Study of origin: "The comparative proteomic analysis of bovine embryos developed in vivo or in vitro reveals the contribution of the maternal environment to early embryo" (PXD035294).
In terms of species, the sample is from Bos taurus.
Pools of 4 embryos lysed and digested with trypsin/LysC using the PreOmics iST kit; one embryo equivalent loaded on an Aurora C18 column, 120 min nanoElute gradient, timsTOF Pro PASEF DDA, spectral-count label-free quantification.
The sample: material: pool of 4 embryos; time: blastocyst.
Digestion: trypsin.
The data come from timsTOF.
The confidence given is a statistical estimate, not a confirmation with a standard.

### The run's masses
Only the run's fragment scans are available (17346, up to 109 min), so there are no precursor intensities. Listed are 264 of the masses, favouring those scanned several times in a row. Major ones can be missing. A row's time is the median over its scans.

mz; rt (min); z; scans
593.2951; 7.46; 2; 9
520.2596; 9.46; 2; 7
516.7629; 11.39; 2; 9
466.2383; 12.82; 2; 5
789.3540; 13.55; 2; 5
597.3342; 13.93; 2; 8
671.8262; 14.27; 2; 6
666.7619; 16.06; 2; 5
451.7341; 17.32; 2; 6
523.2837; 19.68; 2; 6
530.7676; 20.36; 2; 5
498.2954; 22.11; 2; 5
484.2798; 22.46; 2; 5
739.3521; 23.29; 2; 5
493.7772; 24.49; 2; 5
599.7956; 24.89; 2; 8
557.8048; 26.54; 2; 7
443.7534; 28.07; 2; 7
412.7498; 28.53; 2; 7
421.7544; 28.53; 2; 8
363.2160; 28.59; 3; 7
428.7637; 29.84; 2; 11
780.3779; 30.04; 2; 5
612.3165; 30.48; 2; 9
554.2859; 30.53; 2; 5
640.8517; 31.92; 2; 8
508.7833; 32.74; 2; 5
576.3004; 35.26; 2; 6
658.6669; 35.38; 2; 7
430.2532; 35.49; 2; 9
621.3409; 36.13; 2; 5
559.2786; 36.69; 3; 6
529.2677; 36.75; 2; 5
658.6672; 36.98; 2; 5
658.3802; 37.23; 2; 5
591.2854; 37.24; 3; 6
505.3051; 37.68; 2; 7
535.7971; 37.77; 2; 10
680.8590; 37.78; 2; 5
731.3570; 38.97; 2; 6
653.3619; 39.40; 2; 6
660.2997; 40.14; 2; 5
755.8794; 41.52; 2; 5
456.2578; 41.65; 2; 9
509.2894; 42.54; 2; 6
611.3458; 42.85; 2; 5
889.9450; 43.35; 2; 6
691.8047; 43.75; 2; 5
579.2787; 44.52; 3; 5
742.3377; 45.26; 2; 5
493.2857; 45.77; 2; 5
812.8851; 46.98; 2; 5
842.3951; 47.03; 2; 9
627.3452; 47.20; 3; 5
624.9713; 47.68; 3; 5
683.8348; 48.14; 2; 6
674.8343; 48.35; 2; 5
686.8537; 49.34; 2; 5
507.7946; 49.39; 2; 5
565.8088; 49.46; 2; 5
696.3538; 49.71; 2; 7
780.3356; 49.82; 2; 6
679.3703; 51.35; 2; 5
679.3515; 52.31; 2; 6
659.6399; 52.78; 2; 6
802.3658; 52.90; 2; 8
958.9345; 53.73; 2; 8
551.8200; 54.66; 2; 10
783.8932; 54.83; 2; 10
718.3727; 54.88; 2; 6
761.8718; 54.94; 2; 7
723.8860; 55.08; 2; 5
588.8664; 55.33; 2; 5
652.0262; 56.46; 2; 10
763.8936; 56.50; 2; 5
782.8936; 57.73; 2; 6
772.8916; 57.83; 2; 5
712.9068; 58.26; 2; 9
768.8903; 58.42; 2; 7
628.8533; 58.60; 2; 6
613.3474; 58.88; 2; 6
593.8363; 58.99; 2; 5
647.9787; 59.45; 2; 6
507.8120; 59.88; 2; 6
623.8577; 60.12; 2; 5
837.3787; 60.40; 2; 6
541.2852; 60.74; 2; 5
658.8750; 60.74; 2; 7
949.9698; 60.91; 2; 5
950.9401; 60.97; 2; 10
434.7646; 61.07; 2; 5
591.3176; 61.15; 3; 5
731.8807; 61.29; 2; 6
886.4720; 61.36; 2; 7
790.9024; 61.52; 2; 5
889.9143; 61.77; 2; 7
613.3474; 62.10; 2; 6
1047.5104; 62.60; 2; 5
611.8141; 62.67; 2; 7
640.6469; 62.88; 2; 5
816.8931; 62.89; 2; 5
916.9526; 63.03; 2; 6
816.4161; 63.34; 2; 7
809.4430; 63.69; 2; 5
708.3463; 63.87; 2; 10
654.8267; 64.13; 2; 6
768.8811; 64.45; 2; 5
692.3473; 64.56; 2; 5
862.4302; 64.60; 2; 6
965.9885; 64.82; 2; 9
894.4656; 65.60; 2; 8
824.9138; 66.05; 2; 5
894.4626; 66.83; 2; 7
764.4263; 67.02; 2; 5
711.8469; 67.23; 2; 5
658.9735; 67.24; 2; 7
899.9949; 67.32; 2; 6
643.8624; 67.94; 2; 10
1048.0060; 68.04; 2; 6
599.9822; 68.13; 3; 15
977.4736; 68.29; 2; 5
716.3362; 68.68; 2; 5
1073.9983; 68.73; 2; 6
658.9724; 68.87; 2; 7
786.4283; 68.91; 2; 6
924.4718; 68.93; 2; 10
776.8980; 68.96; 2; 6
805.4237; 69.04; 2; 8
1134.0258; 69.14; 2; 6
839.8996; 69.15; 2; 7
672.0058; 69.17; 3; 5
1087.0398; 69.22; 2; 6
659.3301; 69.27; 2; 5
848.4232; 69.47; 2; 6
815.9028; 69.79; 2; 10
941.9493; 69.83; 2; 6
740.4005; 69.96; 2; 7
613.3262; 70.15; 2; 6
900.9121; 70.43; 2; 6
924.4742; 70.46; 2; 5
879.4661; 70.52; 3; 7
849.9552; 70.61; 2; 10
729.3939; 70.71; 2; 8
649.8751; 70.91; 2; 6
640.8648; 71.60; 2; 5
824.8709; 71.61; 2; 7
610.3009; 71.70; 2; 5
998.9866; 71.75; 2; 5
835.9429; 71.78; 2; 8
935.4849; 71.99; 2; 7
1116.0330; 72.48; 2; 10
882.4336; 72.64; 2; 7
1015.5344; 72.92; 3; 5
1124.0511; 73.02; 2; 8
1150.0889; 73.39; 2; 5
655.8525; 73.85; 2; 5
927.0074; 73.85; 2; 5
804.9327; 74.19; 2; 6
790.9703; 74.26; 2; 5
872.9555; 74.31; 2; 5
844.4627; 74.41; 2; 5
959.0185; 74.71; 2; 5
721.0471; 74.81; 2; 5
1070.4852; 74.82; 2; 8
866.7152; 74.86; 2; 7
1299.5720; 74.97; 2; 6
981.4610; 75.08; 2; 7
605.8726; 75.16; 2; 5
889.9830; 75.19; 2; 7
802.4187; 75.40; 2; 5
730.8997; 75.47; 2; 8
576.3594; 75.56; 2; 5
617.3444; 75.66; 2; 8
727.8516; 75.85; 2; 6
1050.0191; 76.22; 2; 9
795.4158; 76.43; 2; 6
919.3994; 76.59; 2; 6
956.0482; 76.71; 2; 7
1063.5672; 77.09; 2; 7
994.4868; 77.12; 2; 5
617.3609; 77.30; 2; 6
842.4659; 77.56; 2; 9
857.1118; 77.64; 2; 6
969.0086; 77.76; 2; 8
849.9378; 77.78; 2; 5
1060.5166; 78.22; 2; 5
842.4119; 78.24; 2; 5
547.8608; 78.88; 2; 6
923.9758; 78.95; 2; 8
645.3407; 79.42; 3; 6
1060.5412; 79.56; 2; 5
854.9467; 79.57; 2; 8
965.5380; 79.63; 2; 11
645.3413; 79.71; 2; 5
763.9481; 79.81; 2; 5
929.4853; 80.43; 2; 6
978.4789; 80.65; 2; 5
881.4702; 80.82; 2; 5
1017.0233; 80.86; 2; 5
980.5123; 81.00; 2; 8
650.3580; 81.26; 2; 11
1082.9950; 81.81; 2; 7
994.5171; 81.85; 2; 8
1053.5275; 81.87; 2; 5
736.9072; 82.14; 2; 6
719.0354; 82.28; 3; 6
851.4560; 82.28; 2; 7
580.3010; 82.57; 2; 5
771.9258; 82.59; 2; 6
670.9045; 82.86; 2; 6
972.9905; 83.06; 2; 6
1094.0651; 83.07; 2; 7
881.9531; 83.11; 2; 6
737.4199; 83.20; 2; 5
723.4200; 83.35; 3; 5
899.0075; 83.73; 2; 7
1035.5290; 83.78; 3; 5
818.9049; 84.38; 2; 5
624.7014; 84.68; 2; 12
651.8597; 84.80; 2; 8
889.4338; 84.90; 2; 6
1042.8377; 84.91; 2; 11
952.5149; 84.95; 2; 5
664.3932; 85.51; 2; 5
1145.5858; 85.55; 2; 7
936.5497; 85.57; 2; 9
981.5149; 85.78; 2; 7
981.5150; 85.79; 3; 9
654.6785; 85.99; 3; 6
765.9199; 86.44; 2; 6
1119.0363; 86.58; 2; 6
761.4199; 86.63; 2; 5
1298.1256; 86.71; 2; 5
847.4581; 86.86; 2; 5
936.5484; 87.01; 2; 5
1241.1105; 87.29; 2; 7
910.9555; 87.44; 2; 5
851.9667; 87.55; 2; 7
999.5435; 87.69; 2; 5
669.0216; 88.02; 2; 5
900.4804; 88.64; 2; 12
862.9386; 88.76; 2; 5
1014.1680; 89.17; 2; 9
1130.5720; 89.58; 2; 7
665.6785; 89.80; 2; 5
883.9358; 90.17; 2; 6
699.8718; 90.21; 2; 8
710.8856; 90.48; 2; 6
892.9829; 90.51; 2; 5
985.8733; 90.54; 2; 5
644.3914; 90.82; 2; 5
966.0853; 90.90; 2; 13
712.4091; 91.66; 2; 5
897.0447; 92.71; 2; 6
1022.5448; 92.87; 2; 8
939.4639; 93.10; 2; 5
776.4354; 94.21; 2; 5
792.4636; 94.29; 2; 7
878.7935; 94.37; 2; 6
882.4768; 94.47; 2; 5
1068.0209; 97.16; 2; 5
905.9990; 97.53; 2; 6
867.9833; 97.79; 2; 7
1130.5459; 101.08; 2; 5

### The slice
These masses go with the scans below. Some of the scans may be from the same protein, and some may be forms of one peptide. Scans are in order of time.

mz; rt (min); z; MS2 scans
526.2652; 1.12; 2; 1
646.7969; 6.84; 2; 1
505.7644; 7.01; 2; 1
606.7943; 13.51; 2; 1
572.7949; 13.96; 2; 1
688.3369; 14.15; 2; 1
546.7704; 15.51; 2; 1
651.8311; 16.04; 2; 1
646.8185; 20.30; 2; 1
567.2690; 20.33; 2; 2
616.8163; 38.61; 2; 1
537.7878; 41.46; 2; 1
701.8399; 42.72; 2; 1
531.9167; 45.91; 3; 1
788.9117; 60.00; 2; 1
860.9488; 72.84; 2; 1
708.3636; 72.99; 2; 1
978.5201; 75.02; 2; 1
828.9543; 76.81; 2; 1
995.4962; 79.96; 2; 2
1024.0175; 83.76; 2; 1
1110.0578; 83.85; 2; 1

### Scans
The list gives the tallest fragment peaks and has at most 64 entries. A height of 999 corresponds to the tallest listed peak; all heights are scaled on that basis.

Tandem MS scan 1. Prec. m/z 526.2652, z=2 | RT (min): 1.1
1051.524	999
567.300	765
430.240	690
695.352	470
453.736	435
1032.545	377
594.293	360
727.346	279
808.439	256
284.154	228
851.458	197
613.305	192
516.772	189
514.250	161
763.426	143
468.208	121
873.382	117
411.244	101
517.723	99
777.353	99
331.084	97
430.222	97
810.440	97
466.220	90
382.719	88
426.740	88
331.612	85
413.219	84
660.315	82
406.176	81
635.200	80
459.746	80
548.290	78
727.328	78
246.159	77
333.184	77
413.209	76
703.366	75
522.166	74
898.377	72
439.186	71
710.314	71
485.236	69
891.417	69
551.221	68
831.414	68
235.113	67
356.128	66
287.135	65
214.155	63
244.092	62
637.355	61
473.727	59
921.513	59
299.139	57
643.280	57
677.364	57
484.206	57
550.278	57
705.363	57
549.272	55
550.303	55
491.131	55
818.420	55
Match: DQLQHPSAR (0.99)
Peaks accounted for: 244.09 is b2 | 246.16 is y2 | 284.15 is y5++ | 333.18 is y3 | 413.22 is y4-NH3 | 430.24 is y4 | 459.75 is y8-H2O++ | 468.21 is b4-NH3 | 485.24 is b4 | 550.28 is y5-NH3 | 567.30 is y5 | 695.35 is y6 | 808.44 is y7 | 1051.52 is prec

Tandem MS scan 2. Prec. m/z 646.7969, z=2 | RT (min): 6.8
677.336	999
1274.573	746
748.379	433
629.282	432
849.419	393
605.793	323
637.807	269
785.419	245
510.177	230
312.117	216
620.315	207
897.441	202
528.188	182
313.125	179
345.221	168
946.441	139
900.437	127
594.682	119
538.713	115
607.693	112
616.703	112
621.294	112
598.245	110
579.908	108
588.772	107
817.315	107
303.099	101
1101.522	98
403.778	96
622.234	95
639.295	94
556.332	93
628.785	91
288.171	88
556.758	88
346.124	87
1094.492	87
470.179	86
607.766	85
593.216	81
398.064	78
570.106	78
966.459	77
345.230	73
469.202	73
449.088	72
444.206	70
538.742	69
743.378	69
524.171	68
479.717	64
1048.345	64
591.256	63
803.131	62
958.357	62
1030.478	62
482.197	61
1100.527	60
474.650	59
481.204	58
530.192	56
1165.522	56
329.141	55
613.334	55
Match: QAEDTAGQM[Oxidation]AVR (0.99)
Peaks accounted for: 312.12 is b3-NH3 | 329.14 is b3 | 345.22 is y3 | 346.12 is internal EDT | 528.19 is b5-NH3 | 598.25 is b6-H2O | 613.33 is y6-CH4SO | 620.32 is y5 | 677.34 is y6 | 748.38 is y7 | 785.42 is y8-CH4SO | 849.42 is y8 | 946.44 is y9-H2O | 1100.53 is y11-CH4SO

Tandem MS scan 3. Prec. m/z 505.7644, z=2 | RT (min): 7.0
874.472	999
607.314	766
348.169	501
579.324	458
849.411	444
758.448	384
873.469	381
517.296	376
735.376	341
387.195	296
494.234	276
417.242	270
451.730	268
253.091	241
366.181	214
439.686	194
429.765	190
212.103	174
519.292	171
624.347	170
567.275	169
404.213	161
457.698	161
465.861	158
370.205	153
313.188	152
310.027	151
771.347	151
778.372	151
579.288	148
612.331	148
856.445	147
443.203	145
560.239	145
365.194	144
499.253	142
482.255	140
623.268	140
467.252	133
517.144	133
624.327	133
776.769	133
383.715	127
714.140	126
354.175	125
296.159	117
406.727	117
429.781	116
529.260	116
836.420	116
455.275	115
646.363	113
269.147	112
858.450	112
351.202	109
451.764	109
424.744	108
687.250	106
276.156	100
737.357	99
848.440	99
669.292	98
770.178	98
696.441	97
Match: HDIQLQEK (0.99)
Peaks accounted for: 253.09 is b2 | 276.16 is y2 | 348.17 is b3-H2O | 366.18 is b3 | 370.21 is internal QLQ | 387.20 is y3-NH3 | 404.21 is y3 | 494.23 is b4 | 499.25 is internal QLQE | 517.30 is y4 | 579.32 is a5 | 607.31 is b5 | 735.38 is b6 | 758.45 is y6 | 856.45 is y7-NH3 | 873.47 is y7

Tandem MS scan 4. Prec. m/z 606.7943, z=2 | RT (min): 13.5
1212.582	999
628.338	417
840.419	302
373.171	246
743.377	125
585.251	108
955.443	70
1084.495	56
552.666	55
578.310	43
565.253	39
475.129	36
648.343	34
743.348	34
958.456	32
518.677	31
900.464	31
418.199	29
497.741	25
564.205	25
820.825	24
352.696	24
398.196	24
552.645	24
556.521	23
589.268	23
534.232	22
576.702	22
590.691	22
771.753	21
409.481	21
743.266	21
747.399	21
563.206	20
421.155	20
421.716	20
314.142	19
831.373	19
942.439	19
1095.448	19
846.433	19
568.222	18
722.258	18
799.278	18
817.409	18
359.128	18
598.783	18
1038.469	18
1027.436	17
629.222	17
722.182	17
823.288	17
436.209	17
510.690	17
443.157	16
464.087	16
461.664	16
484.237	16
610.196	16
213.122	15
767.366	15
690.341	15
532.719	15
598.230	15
Match: KEDPDPLQDR (0.99)
Peaks accounted for: 373.17 is b3 | 398.20 is b7++ | 418.20 is y3 | 534.23 is y9-NH3++ | 568.22 is b5-NH3 | 585.25 is b5 | 628.34 is y5 | 840.42 is y7 | 955.44 is y8 | 1038.47 is b9 | 1084.50 is y9 | 1212.58 is prec

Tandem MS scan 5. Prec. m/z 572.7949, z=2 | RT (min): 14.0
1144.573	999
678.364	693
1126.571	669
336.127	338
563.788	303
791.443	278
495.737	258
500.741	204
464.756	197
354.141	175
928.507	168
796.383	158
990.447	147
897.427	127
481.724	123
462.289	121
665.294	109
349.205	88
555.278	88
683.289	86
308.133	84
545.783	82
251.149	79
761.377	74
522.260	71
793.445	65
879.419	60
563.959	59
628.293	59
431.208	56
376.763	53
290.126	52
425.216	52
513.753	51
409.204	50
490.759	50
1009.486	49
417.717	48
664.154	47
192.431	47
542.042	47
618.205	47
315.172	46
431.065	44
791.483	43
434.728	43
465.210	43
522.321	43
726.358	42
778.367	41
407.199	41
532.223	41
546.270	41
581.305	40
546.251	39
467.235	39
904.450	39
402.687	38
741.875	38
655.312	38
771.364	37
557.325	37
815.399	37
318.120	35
Match: ESHLSELTTK (0.99)
Peaks accounted for: 336.13 is b3-H2O | 349.21 is y3 | 354.14 is b3 | 431.21 is internal SELT | 462.29 is y4 | 464.76 is y8++ | 563.79 is prec-H2O++ | 665.29 is b6-H2O | 678.36 is y6 | 683.29 is b6 | 778.37 is b7-H2O | 791.44 is y7 | 796.38 is b7 | 879.42 is b8-H2O | 897.43 is b8 | 928.51 is y8 | 1144.57 is prec

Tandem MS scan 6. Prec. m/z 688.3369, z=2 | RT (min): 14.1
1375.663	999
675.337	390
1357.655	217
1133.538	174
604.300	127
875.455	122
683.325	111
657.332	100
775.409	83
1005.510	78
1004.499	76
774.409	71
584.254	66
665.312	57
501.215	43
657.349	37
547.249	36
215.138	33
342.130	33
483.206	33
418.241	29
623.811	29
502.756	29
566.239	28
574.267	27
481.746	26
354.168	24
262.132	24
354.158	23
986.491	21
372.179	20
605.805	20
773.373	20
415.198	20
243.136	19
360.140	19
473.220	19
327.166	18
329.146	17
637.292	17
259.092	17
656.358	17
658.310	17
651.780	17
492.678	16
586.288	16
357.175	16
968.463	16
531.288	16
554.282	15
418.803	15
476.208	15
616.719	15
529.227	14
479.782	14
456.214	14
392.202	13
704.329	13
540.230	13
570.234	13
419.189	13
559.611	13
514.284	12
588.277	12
Match: ELEETVAGERDK (0.99)
Peaks accounted for: 215.14 is a2 | 243.14 is b2 | 259.09 is internal EE | 342.13 is internal EET-H2O | 354.17 is b3-H2O | 357.18 is internal VAGE | 360.14 is internal EET | 372.18 is b3 | 418.24 is y3 | 473.22 is a4 | 483.21 is b4-H2O | 501.22 is b4 | 502.76 is y9++ | 584.25 is b5-H2O | 586.29 is y5-H2O | 604.30 is y5 | 623.81 is y11++ | 657.33 is y6-H2O | 658.31 is y6-NH3 | 675.34 is y6 | 683.33 is b6-H2O | 774.41 is y7 | 875.46 is y8 | 986.49 is y9-H2O | 1004.50 is y9 | 1005.51 is y9 isotope | 1133.54 is y10 | 1375.66 is prec

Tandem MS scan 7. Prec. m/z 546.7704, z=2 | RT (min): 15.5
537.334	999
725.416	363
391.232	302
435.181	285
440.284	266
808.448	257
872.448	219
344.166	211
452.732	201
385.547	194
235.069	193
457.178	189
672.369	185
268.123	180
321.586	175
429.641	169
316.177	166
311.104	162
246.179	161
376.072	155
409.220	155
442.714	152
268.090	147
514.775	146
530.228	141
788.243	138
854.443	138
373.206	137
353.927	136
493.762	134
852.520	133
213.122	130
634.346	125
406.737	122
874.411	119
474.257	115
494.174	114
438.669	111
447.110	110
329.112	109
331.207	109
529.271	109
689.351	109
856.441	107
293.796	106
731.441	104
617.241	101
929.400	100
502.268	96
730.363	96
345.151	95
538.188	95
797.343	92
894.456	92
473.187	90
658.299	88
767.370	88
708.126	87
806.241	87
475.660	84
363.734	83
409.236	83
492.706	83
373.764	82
Match: GYM[Oxidation]STPPPVK (0.99)
Peaks accounted for: 246.18 is y2 | 391.23 is internal PPPV | 440.28 is y4 | 537.33 is y5 | 538.19 is b5-H2O | 725.42 is y7 | 808.45 is y8-CH4SO | 854.44 is y8-H2O | 872.45 is y8

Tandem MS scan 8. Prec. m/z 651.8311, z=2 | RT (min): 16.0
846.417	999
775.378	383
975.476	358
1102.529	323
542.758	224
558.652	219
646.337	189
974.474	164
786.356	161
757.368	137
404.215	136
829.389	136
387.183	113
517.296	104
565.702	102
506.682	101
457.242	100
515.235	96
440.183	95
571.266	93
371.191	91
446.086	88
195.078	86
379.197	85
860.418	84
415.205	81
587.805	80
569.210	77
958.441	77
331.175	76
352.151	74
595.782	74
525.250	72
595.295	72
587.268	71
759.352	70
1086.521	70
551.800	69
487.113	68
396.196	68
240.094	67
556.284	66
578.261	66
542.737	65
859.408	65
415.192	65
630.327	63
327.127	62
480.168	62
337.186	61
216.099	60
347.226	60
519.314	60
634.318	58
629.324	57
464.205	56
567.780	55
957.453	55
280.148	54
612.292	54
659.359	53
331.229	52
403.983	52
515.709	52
Match: LSQQAEELQEK (0.99)
Peaks accounted for: 216.10 is internal SQ | 371.19 is internal ELQ | 387.18 is y3-NH3 | 404.22 is y3 | 415.19 is internal SQQA | 415.21 is y7-NH3++ | 457.24 is b4 | 517.30 is y4 | 542.76 is y9-H2O++ | 646.34 is y5 | 757.37 is y6-H2O | 775.38 is y6 | 786.36 is b7 | 829.39 is y7-NH3 | 846.42 is y7 | 957.45 is y8-NH3 | 974.47 is y8 | 1102.53 is y9

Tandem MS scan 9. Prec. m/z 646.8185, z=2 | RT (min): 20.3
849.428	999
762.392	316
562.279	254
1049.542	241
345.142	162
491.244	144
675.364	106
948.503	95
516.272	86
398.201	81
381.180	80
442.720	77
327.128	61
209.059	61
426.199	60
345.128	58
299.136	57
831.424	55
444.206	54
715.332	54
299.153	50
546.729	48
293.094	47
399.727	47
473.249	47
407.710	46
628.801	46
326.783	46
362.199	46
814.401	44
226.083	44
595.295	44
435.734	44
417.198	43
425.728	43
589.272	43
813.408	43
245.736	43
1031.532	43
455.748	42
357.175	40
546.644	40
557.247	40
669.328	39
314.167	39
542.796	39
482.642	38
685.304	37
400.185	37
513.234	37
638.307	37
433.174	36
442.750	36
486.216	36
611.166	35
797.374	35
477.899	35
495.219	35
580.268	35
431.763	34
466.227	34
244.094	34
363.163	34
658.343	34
Match: ENTVSSLAESQK (0.99)
Peaks accounted for: 226.08 is b2-H2O | 244.09 is b2 | 327.13 is b3-H2O | 345.14 is b3 | 362.20 is y3 | 426.20 is b4-H2O | 444.21 is b4 | 491.24 is y4 | 513.23 is b5-H2O | 516.27 is y10-H2O++ | 562.28 is y5 | 638.31 is prec-NH3++ | 658.34 is y6-NH3 | 675.36 is y6 | 762.39 is y7 | 831.42 is y8-H2O | 849.43 is y8 | 948.50 is y9 | 1031.53 is y10-H2O | 1049.54 is y10

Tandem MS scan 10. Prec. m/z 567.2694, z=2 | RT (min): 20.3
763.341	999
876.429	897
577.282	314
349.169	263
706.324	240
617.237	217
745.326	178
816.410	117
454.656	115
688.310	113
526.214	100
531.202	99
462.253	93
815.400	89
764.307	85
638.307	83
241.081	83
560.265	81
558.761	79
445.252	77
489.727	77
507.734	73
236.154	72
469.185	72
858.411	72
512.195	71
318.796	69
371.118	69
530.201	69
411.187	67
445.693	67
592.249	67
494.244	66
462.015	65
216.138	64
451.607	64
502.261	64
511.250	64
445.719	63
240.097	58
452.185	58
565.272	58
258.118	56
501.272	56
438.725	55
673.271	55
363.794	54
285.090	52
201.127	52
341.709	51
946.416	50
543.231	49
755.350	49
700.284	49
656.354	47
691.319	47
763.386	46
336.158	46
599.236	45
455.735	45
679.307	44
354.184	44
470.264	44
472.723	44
Match: EQLGEDIDSK (0.99)
Peaks accounted for: 216.14 is y2-H2O | 240.10 is b2-H2O | 241.08 is b2-NH3 | 349.17 is y3 | 411.19 is b4-NH3 | 438.73 is y8++ | 462.25 is y4 | 494.24 is y9-NH3++ | 558.76 is prec-NH3++ | 560.27 is y5-NH3 | 577.28 is y5 | 688.31 is y6-H2O | 706.32 is y6 | 745.33 is y7-H2O | 763.34 is y7 | 858.41 is y8-H2O | 876.43 is y8

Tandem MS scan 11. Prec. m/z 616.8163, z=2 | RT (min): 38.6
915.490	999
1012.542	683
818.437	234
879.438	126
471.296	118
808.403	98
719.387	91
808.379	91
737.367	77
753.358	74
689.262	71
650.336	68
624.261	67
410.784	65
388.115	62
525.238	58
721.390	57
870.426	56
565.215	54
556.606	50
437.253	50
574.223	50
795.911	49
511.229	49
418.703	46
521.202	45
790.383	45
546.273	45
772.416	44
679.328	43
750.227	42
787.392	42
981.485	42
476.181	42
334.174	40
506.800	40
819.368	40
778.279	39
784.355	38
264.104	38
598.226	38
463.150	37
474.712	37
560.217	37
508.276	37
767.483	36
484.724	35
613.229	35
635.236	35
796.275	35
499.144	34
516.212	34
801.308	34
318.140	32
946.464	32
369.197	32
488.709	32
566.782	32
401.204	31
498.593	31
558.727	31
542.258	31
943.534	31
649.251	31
Match: YGPPPSYPNLK (0.99)
Peaks accounted for: 318.14 is b3 | 401.20 is y7-NH3++ | 471.30 is y4 | 542.26 is internal PPPSY | 721.39 is y6 | 818.44 is y7 | 915.49 is y8 | 1012.54 is y9

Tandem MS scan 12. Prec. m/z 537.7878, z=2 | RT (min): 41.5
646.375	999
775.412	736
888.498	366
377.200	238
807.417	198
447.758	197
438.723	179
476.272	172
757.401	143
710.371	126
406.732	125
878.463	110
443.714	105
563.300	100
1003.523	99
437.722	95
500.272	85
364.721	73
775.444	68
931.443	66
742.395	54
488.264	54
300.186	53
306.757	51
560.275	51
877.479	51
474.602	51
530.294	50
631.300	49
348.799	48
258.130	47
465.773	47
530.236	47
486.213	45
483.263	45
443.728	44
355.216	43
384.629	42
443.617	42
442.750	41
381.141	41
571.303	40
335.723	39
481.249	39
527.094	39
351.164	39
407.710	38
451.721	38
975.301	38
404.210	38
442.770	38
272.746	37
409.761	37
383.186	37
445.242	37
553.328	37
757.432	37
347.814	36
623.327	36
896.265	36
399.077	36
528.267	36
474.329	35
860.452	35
Match: ADIEGLVTEK (0.99)
Peaks accounted for: 377.20 is y3 | 476.27 is y4 | 486.21 is b5 | 646.38 is y6 | 757.40 is y7-H2O | 775.41 is y7 | 888.50 is y8 | 1003.52 is y9

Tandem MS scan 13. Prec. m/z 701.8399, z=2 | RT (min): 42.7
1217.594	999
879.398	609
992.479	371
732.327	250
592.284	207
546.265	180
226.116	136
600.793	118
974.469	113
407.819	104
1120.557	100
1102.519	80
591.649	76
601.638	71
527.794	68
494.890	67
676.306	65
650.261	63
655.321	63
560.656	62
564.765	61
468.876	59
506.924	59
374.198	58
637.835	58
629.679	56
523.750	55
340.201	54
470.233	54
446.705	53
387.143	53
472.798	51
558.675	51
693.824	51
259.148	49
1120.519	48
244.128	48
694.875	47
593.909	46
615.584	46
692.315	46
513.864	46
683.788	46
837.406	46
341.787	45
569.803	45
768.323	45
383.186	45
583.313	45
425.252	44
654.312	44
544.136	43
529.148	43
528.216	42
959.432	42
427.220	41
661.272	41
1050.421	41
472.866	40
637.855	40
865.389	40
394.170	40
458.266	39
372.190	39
Match: ANPQLFADFHDK (0.99)
Peaks accounted for: 226.12 is internal PQ | 244.13 is y2-H2O | 394.17 is b4-NH3 | 546.27 is y4 | 600.79 is y10-NH3++ | 732.33 is y6 | 879.40 is y7 | 974.47 is y8-H2O | 992.48 is y8 | 1102.52 is y9-H2O | 1217.59 is y10

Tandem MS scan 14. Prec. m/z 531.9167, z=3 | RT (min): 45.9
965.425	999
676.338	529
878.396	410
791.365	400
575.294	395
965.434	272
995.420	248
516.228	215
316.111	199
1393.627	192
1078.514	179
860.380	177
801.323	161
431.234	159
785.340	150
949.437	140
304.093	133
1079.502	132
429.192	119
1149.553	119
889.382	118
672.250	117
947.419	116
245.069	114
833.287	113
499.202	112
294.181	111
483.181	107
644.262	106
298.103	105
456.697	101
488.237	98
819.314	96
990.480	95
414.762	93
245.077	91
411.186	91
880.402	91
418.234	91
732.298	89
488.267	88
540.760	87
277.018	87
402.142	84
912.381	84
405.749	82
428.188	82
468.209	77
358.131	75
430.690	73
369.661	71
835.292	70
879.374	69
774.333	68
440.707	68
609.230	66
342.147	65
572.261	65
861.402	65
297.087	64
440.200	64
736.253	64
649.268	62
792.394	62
Match: SLEDALSSDTSGHFK (0.99)
Peaks accounted for: 294.18 is y2 | 298.10 is internal EDA-H2O | 316.11 is internal EDA | 430.69 is y8-H2O++ | 431.23 is y3 | 488.24 is a5 | 488.27 is y4 | 516.23 is b5 | 575.29 is y5 | 676.34 is y6 | 774.33 is y7-NH3 | 791.37 is y7 | 860.38 is y8-H2O | 878.40 is y8 | 947.42 is y9-H2O | 965.43 is y9 | 1078.51 is y10 | 1149.55 is y11 | 1393.63 is y13

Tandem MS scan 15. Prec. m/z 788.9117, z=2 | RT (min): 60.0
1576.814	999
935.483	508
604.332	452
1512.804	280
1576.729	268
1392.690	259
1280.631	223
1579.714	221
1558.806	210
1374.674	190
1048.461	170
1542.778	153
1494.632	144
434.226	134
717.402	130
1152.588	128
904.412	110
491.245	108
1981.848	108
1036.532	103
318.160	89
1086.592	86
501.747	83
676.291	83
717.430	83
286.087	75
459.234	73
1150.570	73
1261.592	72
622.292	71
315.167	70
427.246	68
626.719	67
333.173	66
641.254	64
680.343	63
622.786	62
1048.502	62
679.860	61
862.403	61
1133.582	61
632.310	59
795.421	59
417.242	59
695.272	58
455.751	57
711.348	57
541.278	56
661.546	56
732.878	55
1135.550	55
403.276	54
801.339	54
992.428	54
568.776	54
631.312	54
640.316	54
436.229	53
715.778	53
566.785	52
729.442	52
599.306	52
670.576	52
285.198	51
Match: LAIENTM[Oxidation]ALLGTDAK (0.99)
Peaks accounted for: 315.17 is y3-H2O | 333.17 is y3 | 434.23 is y4 | 459.23 is y9-H2O++ | 491.25 is y5 | 566.79 is y11-H2O++ | 604.33 is y6 | 631.31 is y12-H2O++ | 640.32 is y12++ | 717.40 is y7 | 935.48 is y9 | 1036.53 is y10 | 1086.59 is b10 | 1150.57 is y11 | 1261.59 is y12-H2O | 1374.67 is y13-H2O | 1392.69 is y13 | 1576.81 is prec

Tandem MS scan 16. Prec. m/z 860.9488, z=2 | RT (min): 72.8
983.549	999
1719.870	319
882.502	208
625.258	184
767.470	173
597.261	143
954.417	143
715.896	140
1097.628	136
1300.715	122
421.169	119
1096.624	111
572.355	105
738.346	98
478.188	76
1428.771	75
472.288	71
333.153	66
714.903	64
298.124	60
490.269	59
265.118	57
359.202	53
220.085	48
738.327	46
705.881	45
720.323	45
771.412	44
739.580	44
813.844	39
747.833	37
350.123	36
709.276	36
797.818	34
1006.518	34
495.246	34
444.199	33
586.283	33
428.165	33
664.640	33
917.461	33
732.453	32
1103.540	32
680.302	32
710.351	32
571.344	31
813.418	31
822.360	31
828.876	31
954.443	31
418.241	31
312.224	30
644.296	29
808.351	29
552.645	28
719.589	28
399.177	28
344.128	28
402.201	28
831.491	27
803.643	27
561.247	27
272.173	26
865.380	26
Match: YEQGFITDPVVLSPR (0.99)
Peaks accounted for: 265.12 is a2 | 272.17 is y2 | 333.15 is internal QGF | 359.20 is y3 | 421.17 is b3 | 472.29 is y4 | 478.19 is b4 | 597.26 is a5 | 625.26 is b5 | 705.88 is y13-H2O++ | 710.35 is a6 | 714.90 is y13++ | 720.32 is b6-H2O | 738.35 is b6 | 767.47 is y7 | 822.36 is b7-NH3 | 882.50 is y8 | 954.42 is b8 | 983.55 is y9 | 1096.62 is y10 | 1097.63 is y10 isotope | 1300.72 is y12 | 1428.77 is y13

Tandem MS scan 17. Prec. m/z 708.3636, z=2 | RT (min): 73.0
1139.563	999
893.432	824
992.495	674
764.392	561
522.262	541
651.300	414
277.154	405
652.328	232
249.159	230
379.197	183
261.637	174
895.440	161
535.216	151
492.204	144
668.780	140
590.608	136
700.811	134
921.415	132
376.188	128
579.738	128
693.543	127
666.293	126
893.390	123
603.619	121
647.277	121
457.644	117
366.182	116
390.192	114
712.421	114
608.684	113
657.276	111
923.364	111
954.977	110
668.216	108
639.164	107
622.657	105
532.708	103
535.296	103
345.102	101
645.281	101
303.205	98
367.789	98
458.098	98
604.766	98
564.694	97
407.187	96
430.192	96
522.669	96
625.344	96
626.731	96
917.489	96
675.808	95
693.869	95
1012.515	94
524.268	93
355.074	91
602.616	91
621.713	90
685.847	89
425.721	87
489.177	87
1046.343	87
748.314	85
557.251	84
Match: YIFVELEPYSR (0.99)
Peaks accounted for: 249.16 is a2 | 277.15 is b2 | 522.26 is y4 | 651.30 is y5 | 652.33 is b5 | 764.39 is y6 | 893.43 is y7 | 992.50 is y8 | 1139.56 is y9

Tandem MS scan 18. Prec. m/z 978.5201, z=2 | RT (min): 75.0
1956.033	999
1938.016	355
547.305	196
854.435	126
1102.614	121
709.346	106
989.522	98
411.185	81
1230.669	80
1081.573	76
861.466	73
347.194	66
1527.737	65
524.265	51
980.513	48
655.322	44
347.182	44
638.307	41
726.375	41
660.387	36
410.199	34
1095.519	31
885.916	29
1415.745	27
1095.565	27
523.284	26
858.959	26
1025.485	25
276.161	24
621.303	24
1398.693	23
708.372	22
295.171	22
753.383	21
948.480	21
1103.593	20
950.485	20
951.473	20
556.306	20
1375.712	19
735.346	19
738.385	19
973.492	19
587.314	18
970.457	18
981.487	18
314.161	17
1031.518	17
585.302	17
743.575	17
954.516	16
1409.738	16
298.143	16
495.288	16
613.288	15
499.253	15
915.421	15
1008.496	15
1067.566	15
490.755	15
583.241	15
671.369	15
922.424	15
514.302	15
Match: QLADLNAQLQNSISLAEK (0.90)
Peaks accounted for: 295.17 is b3-H2O | 347.19 is y3 | 410.20 is b4-H2O | 411.19 is b4-NH3 | 523.28 is b5-H2O | 524.27 is b5-NH3 | 547.31 is y5 | 638.31 is b6-NH3 | 660.39 is y6 | 708.37 is y13++ | 709.35 is b7-NH3 | 726.38 is b7 | 854.44 is b8 | 861.47 is y8 | 950.49 is b9-NH3 | 989.52 is y9 | 1095.57 is b10 | 1102.61 is y10 | 1230.67 is y11 | 1409.74 is b13 | 1415.75 is y13 | 1956.03 is prec

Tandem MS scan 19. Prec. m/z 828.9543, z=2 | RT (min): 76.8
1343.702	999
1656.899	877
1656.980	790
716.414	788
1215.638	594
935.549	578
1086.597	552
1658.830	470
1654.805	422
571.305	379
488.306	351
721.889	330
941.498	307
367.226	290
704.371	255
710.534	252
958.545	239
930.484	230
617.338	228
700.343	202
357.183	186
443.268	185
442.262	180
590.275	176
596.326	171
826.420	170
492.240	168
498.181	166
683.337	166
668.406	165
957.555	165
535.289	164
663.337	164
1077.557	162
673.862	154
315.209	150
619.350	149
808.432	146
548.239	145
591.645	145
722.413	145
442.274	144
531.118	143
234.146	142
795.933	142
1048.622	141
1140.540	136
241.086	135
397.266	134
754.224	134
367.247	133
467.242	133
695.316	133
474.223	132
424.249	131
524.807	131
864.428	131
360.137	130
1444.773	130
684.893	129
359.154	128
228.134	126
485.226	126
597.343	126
Match: LTVQEEQIVELVEK (0.99)
Peaks accounted for: 424.25 is b4-H2O | 442.26 is b4 | 488.31 is y4 | 535.29 is y9-NH3++ | 571.31 is b5 | 617.34 is y5 | 663.34 is y11-H2O++ | 700.34 is b6 | 716.41 is y6 | 721.89 is y12++ | 941.50 is b8 | 957.56 is y8 | 1086.60 is y9 | 1215.64 is y10 | 1343.70 is y11 | 1656.90 is prec

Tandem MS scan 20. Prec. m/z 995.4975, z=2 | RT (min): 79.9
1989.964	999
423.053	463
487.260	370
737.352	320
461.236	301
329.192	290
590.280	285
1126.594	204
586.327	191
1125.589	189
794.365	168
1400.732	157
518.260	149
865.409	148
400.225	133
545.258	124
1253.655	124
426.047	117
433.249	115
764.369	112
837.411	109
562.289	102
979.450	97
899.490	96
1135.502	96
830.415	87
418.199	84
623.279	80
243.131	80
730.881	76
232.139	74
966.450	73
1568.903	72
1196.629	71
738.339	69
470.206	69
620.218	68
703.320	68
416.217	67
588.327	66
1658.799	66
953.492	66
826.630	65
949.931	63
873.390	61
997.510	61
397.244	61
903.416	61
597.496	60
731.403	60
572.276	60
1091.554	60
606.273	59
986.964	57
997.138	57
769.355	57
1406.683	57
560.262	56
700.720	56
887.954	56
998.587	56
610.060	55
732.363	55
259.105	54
Match: AFLEEFGAEPELAVSAPGR (0.99)
Peaks accounted for: 232.14 is y2 | 329.19 is y3 | 400.23 is y4 | 461.24 is b4 | 487.26 is y5 | 562.29 is a5 | 572.28 is b5-H2O | 586.33 is y6 | 590.28 is b5 | 737.35 is b6 | 794.37 is b7 | 837.41 is a8 | 865.41 is b8 | 899.49 is y9 | 1125.59 is y11 | 1126.59 is y11 isotope | 1196.63 is y12 | 1253.66 is y13 | 1400.73 is y14 | 1658.80 is y16

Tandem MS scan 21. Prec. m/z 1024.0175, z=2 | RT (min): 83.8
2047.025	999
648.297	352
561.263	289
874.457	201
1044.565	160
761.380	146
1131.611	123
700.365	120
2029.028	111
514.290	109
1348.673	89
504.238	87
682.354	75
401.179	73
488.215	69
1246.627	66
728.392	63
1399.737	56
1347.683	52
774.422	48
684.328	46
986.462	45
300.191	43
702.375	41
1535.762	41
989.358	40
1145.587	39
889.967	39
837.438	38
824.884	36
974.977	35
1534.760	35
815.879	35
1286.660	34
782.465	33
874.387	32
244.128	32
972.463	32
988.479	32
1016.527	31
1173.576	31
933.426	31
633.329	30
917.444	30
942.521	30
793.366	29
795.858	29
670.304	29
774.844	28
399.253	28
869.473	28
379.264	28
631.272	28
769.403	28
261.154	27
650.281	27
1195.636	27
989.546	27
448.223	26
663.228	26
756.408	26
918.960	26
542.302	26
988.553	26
Match: VLSVDWTDSGLLLSGGADNK (0.99)
Peaks accounted for: 244.13 is y2-NH3 | 261.15 is y2 | 300.19 is b3 | 399.25 is b4 | 401.18 is internal VDW | 488.22 is internal SVDW | 504.24 is y5 | 514.29 is b5 | 561.26 is y6 | 631.27 is y7-NH3 | 648.30 is y7 | 682.35 is b6-H2O | 700.37 is b6 | 761.38 is y8 | 815.88 is y16-H2O++ | 824.88 is y16++ | 874.46 is y9 | 1044.57 is y11 | 1131.61 is y12 | 1145.59 is a11 | 1173.58 is b11 | 1246.63 is y13 | 1286.66 is b12 | 1347.68 is y14 | 1399.74 is b13 | 2047.03 is prec

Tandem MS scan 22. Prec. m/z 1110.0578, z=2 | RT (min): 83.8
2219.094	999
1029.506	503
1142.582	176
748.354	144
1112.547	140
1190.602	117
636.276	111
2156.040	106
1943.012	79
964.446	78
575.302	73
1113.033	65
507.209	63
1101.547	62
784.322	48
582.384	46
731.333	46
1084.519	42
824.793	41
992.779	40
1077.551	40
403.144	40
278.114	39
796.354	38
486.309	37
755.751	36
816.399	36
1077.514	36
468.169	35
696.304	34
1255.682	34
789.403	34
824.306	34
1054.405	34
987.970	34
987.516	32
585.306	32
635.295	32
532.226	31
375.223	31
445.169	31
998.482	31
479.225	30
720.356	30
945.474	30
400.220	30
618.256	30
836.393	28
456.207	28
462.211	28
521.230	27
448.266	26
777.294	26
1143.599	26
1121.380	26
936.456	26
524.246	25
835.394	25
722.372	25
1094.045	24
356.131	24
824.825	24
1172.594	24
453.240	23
Match: NYASAQLSELLPEEVEAEVK (0.90)
Peaks accounted for: 278.11 is b2 | 375.22 is y3 | 400.22 is internal SAQL | 575.30 is y5 | 618.26 is b6-NH3 | 731.33 is b7-NH3 | 748.35 is b7 | 835.39 is b8 | 964.45 is b9 | 1029.51 is y9 | 1077.51 is b10 | 1101.55 is prec-NH3++ | 1142.58 is y10 | 1172.59 is b11-H2O | 1190.60 is b11 | 1255.68 is y11 | 2219.09 is prec

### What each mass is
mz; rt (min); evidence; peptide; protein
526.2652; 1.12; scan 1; DQLQHPSAR; GDF9
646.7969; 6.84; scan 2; QAEDTAGQM[Oxidation]AVR; IGSF3
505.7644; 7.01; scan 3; HDIQLQEK; GOLGA4
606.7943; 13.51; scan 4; KEDPDPLQDR; FAM210A
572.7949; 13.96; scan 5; ESHLSELTTK; GOLGA4
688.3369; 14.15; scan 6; ELEETVAGERDK; LMNB2
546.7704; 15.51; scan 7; GYM[Oxidation]STPPPVK; FAM210A
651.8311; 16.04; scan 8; LSQQAEELQEK; GOLGA4
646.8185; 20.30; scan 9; ENTVSSLAESQK; KIF11
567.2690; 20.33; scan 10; EQLGEDIDSK; DDX21
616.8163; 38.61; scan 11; YGPPPSYPNLK; SF3B2
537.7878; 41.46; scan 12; ADIEGLVTEK; GOLGA4
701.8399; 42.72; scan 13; ANPQLFADFHDK; SALL4
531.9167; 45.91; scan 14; SLEDALSSDTSGHFK; ANXA6
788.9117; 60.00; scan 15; LAIENTM[Oxidation]ALLGTDAK; SALL4
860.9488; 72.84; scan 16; YEQGFITDPVVLSPR; IMPDH2
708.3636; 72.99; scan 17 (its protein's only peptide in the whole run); YIFVELEPYSR; TIMM21 (rests on one peptide)
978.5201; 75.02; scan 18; QLADLNAQLQNSISLAEK; GOLGA4
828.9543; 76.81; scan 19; LTVQEEQIVELVEK; KIF11
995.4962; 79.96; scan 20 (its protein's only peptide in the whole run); AFLEEFGAEPELAVSAPGR; GALK1 (rests on one peptide)
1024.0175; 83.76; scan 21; VLSVDWTDSGLLLSGGADNK; WDR12
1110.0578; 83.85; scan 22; NYASAQLSELLPEEVEAEVK; NOP58

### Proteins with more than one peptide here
- Scans 3, 5, 8, 12 and 18: 5 peptides of Golgin A4 (GOLGA4, A0A3Q1N365). These scans cover residues 1099-1117, 1359-1368, 1423-1440 and 1719-1728 of its 2359 residues.
- Scans 4 and 7: 2 peptides of Protein FAM210A (FAM210A, Q05B67). These scans cover residues 110-119 and 221-230 of its 273 residues.
- Scans 9 and 19: 2 peptides of Kinesin-like protein KIF11 (KIF11, E1BF29). These scans cover residues 412-425 and 691-702 of its 1056 residues.
- Scans 13 and 15: 2 peptides of Sal-like protein 4 (SALL4, A0AAA9S6K0). These scans cover residues 474-485 and 975-989 of its 1095 residues.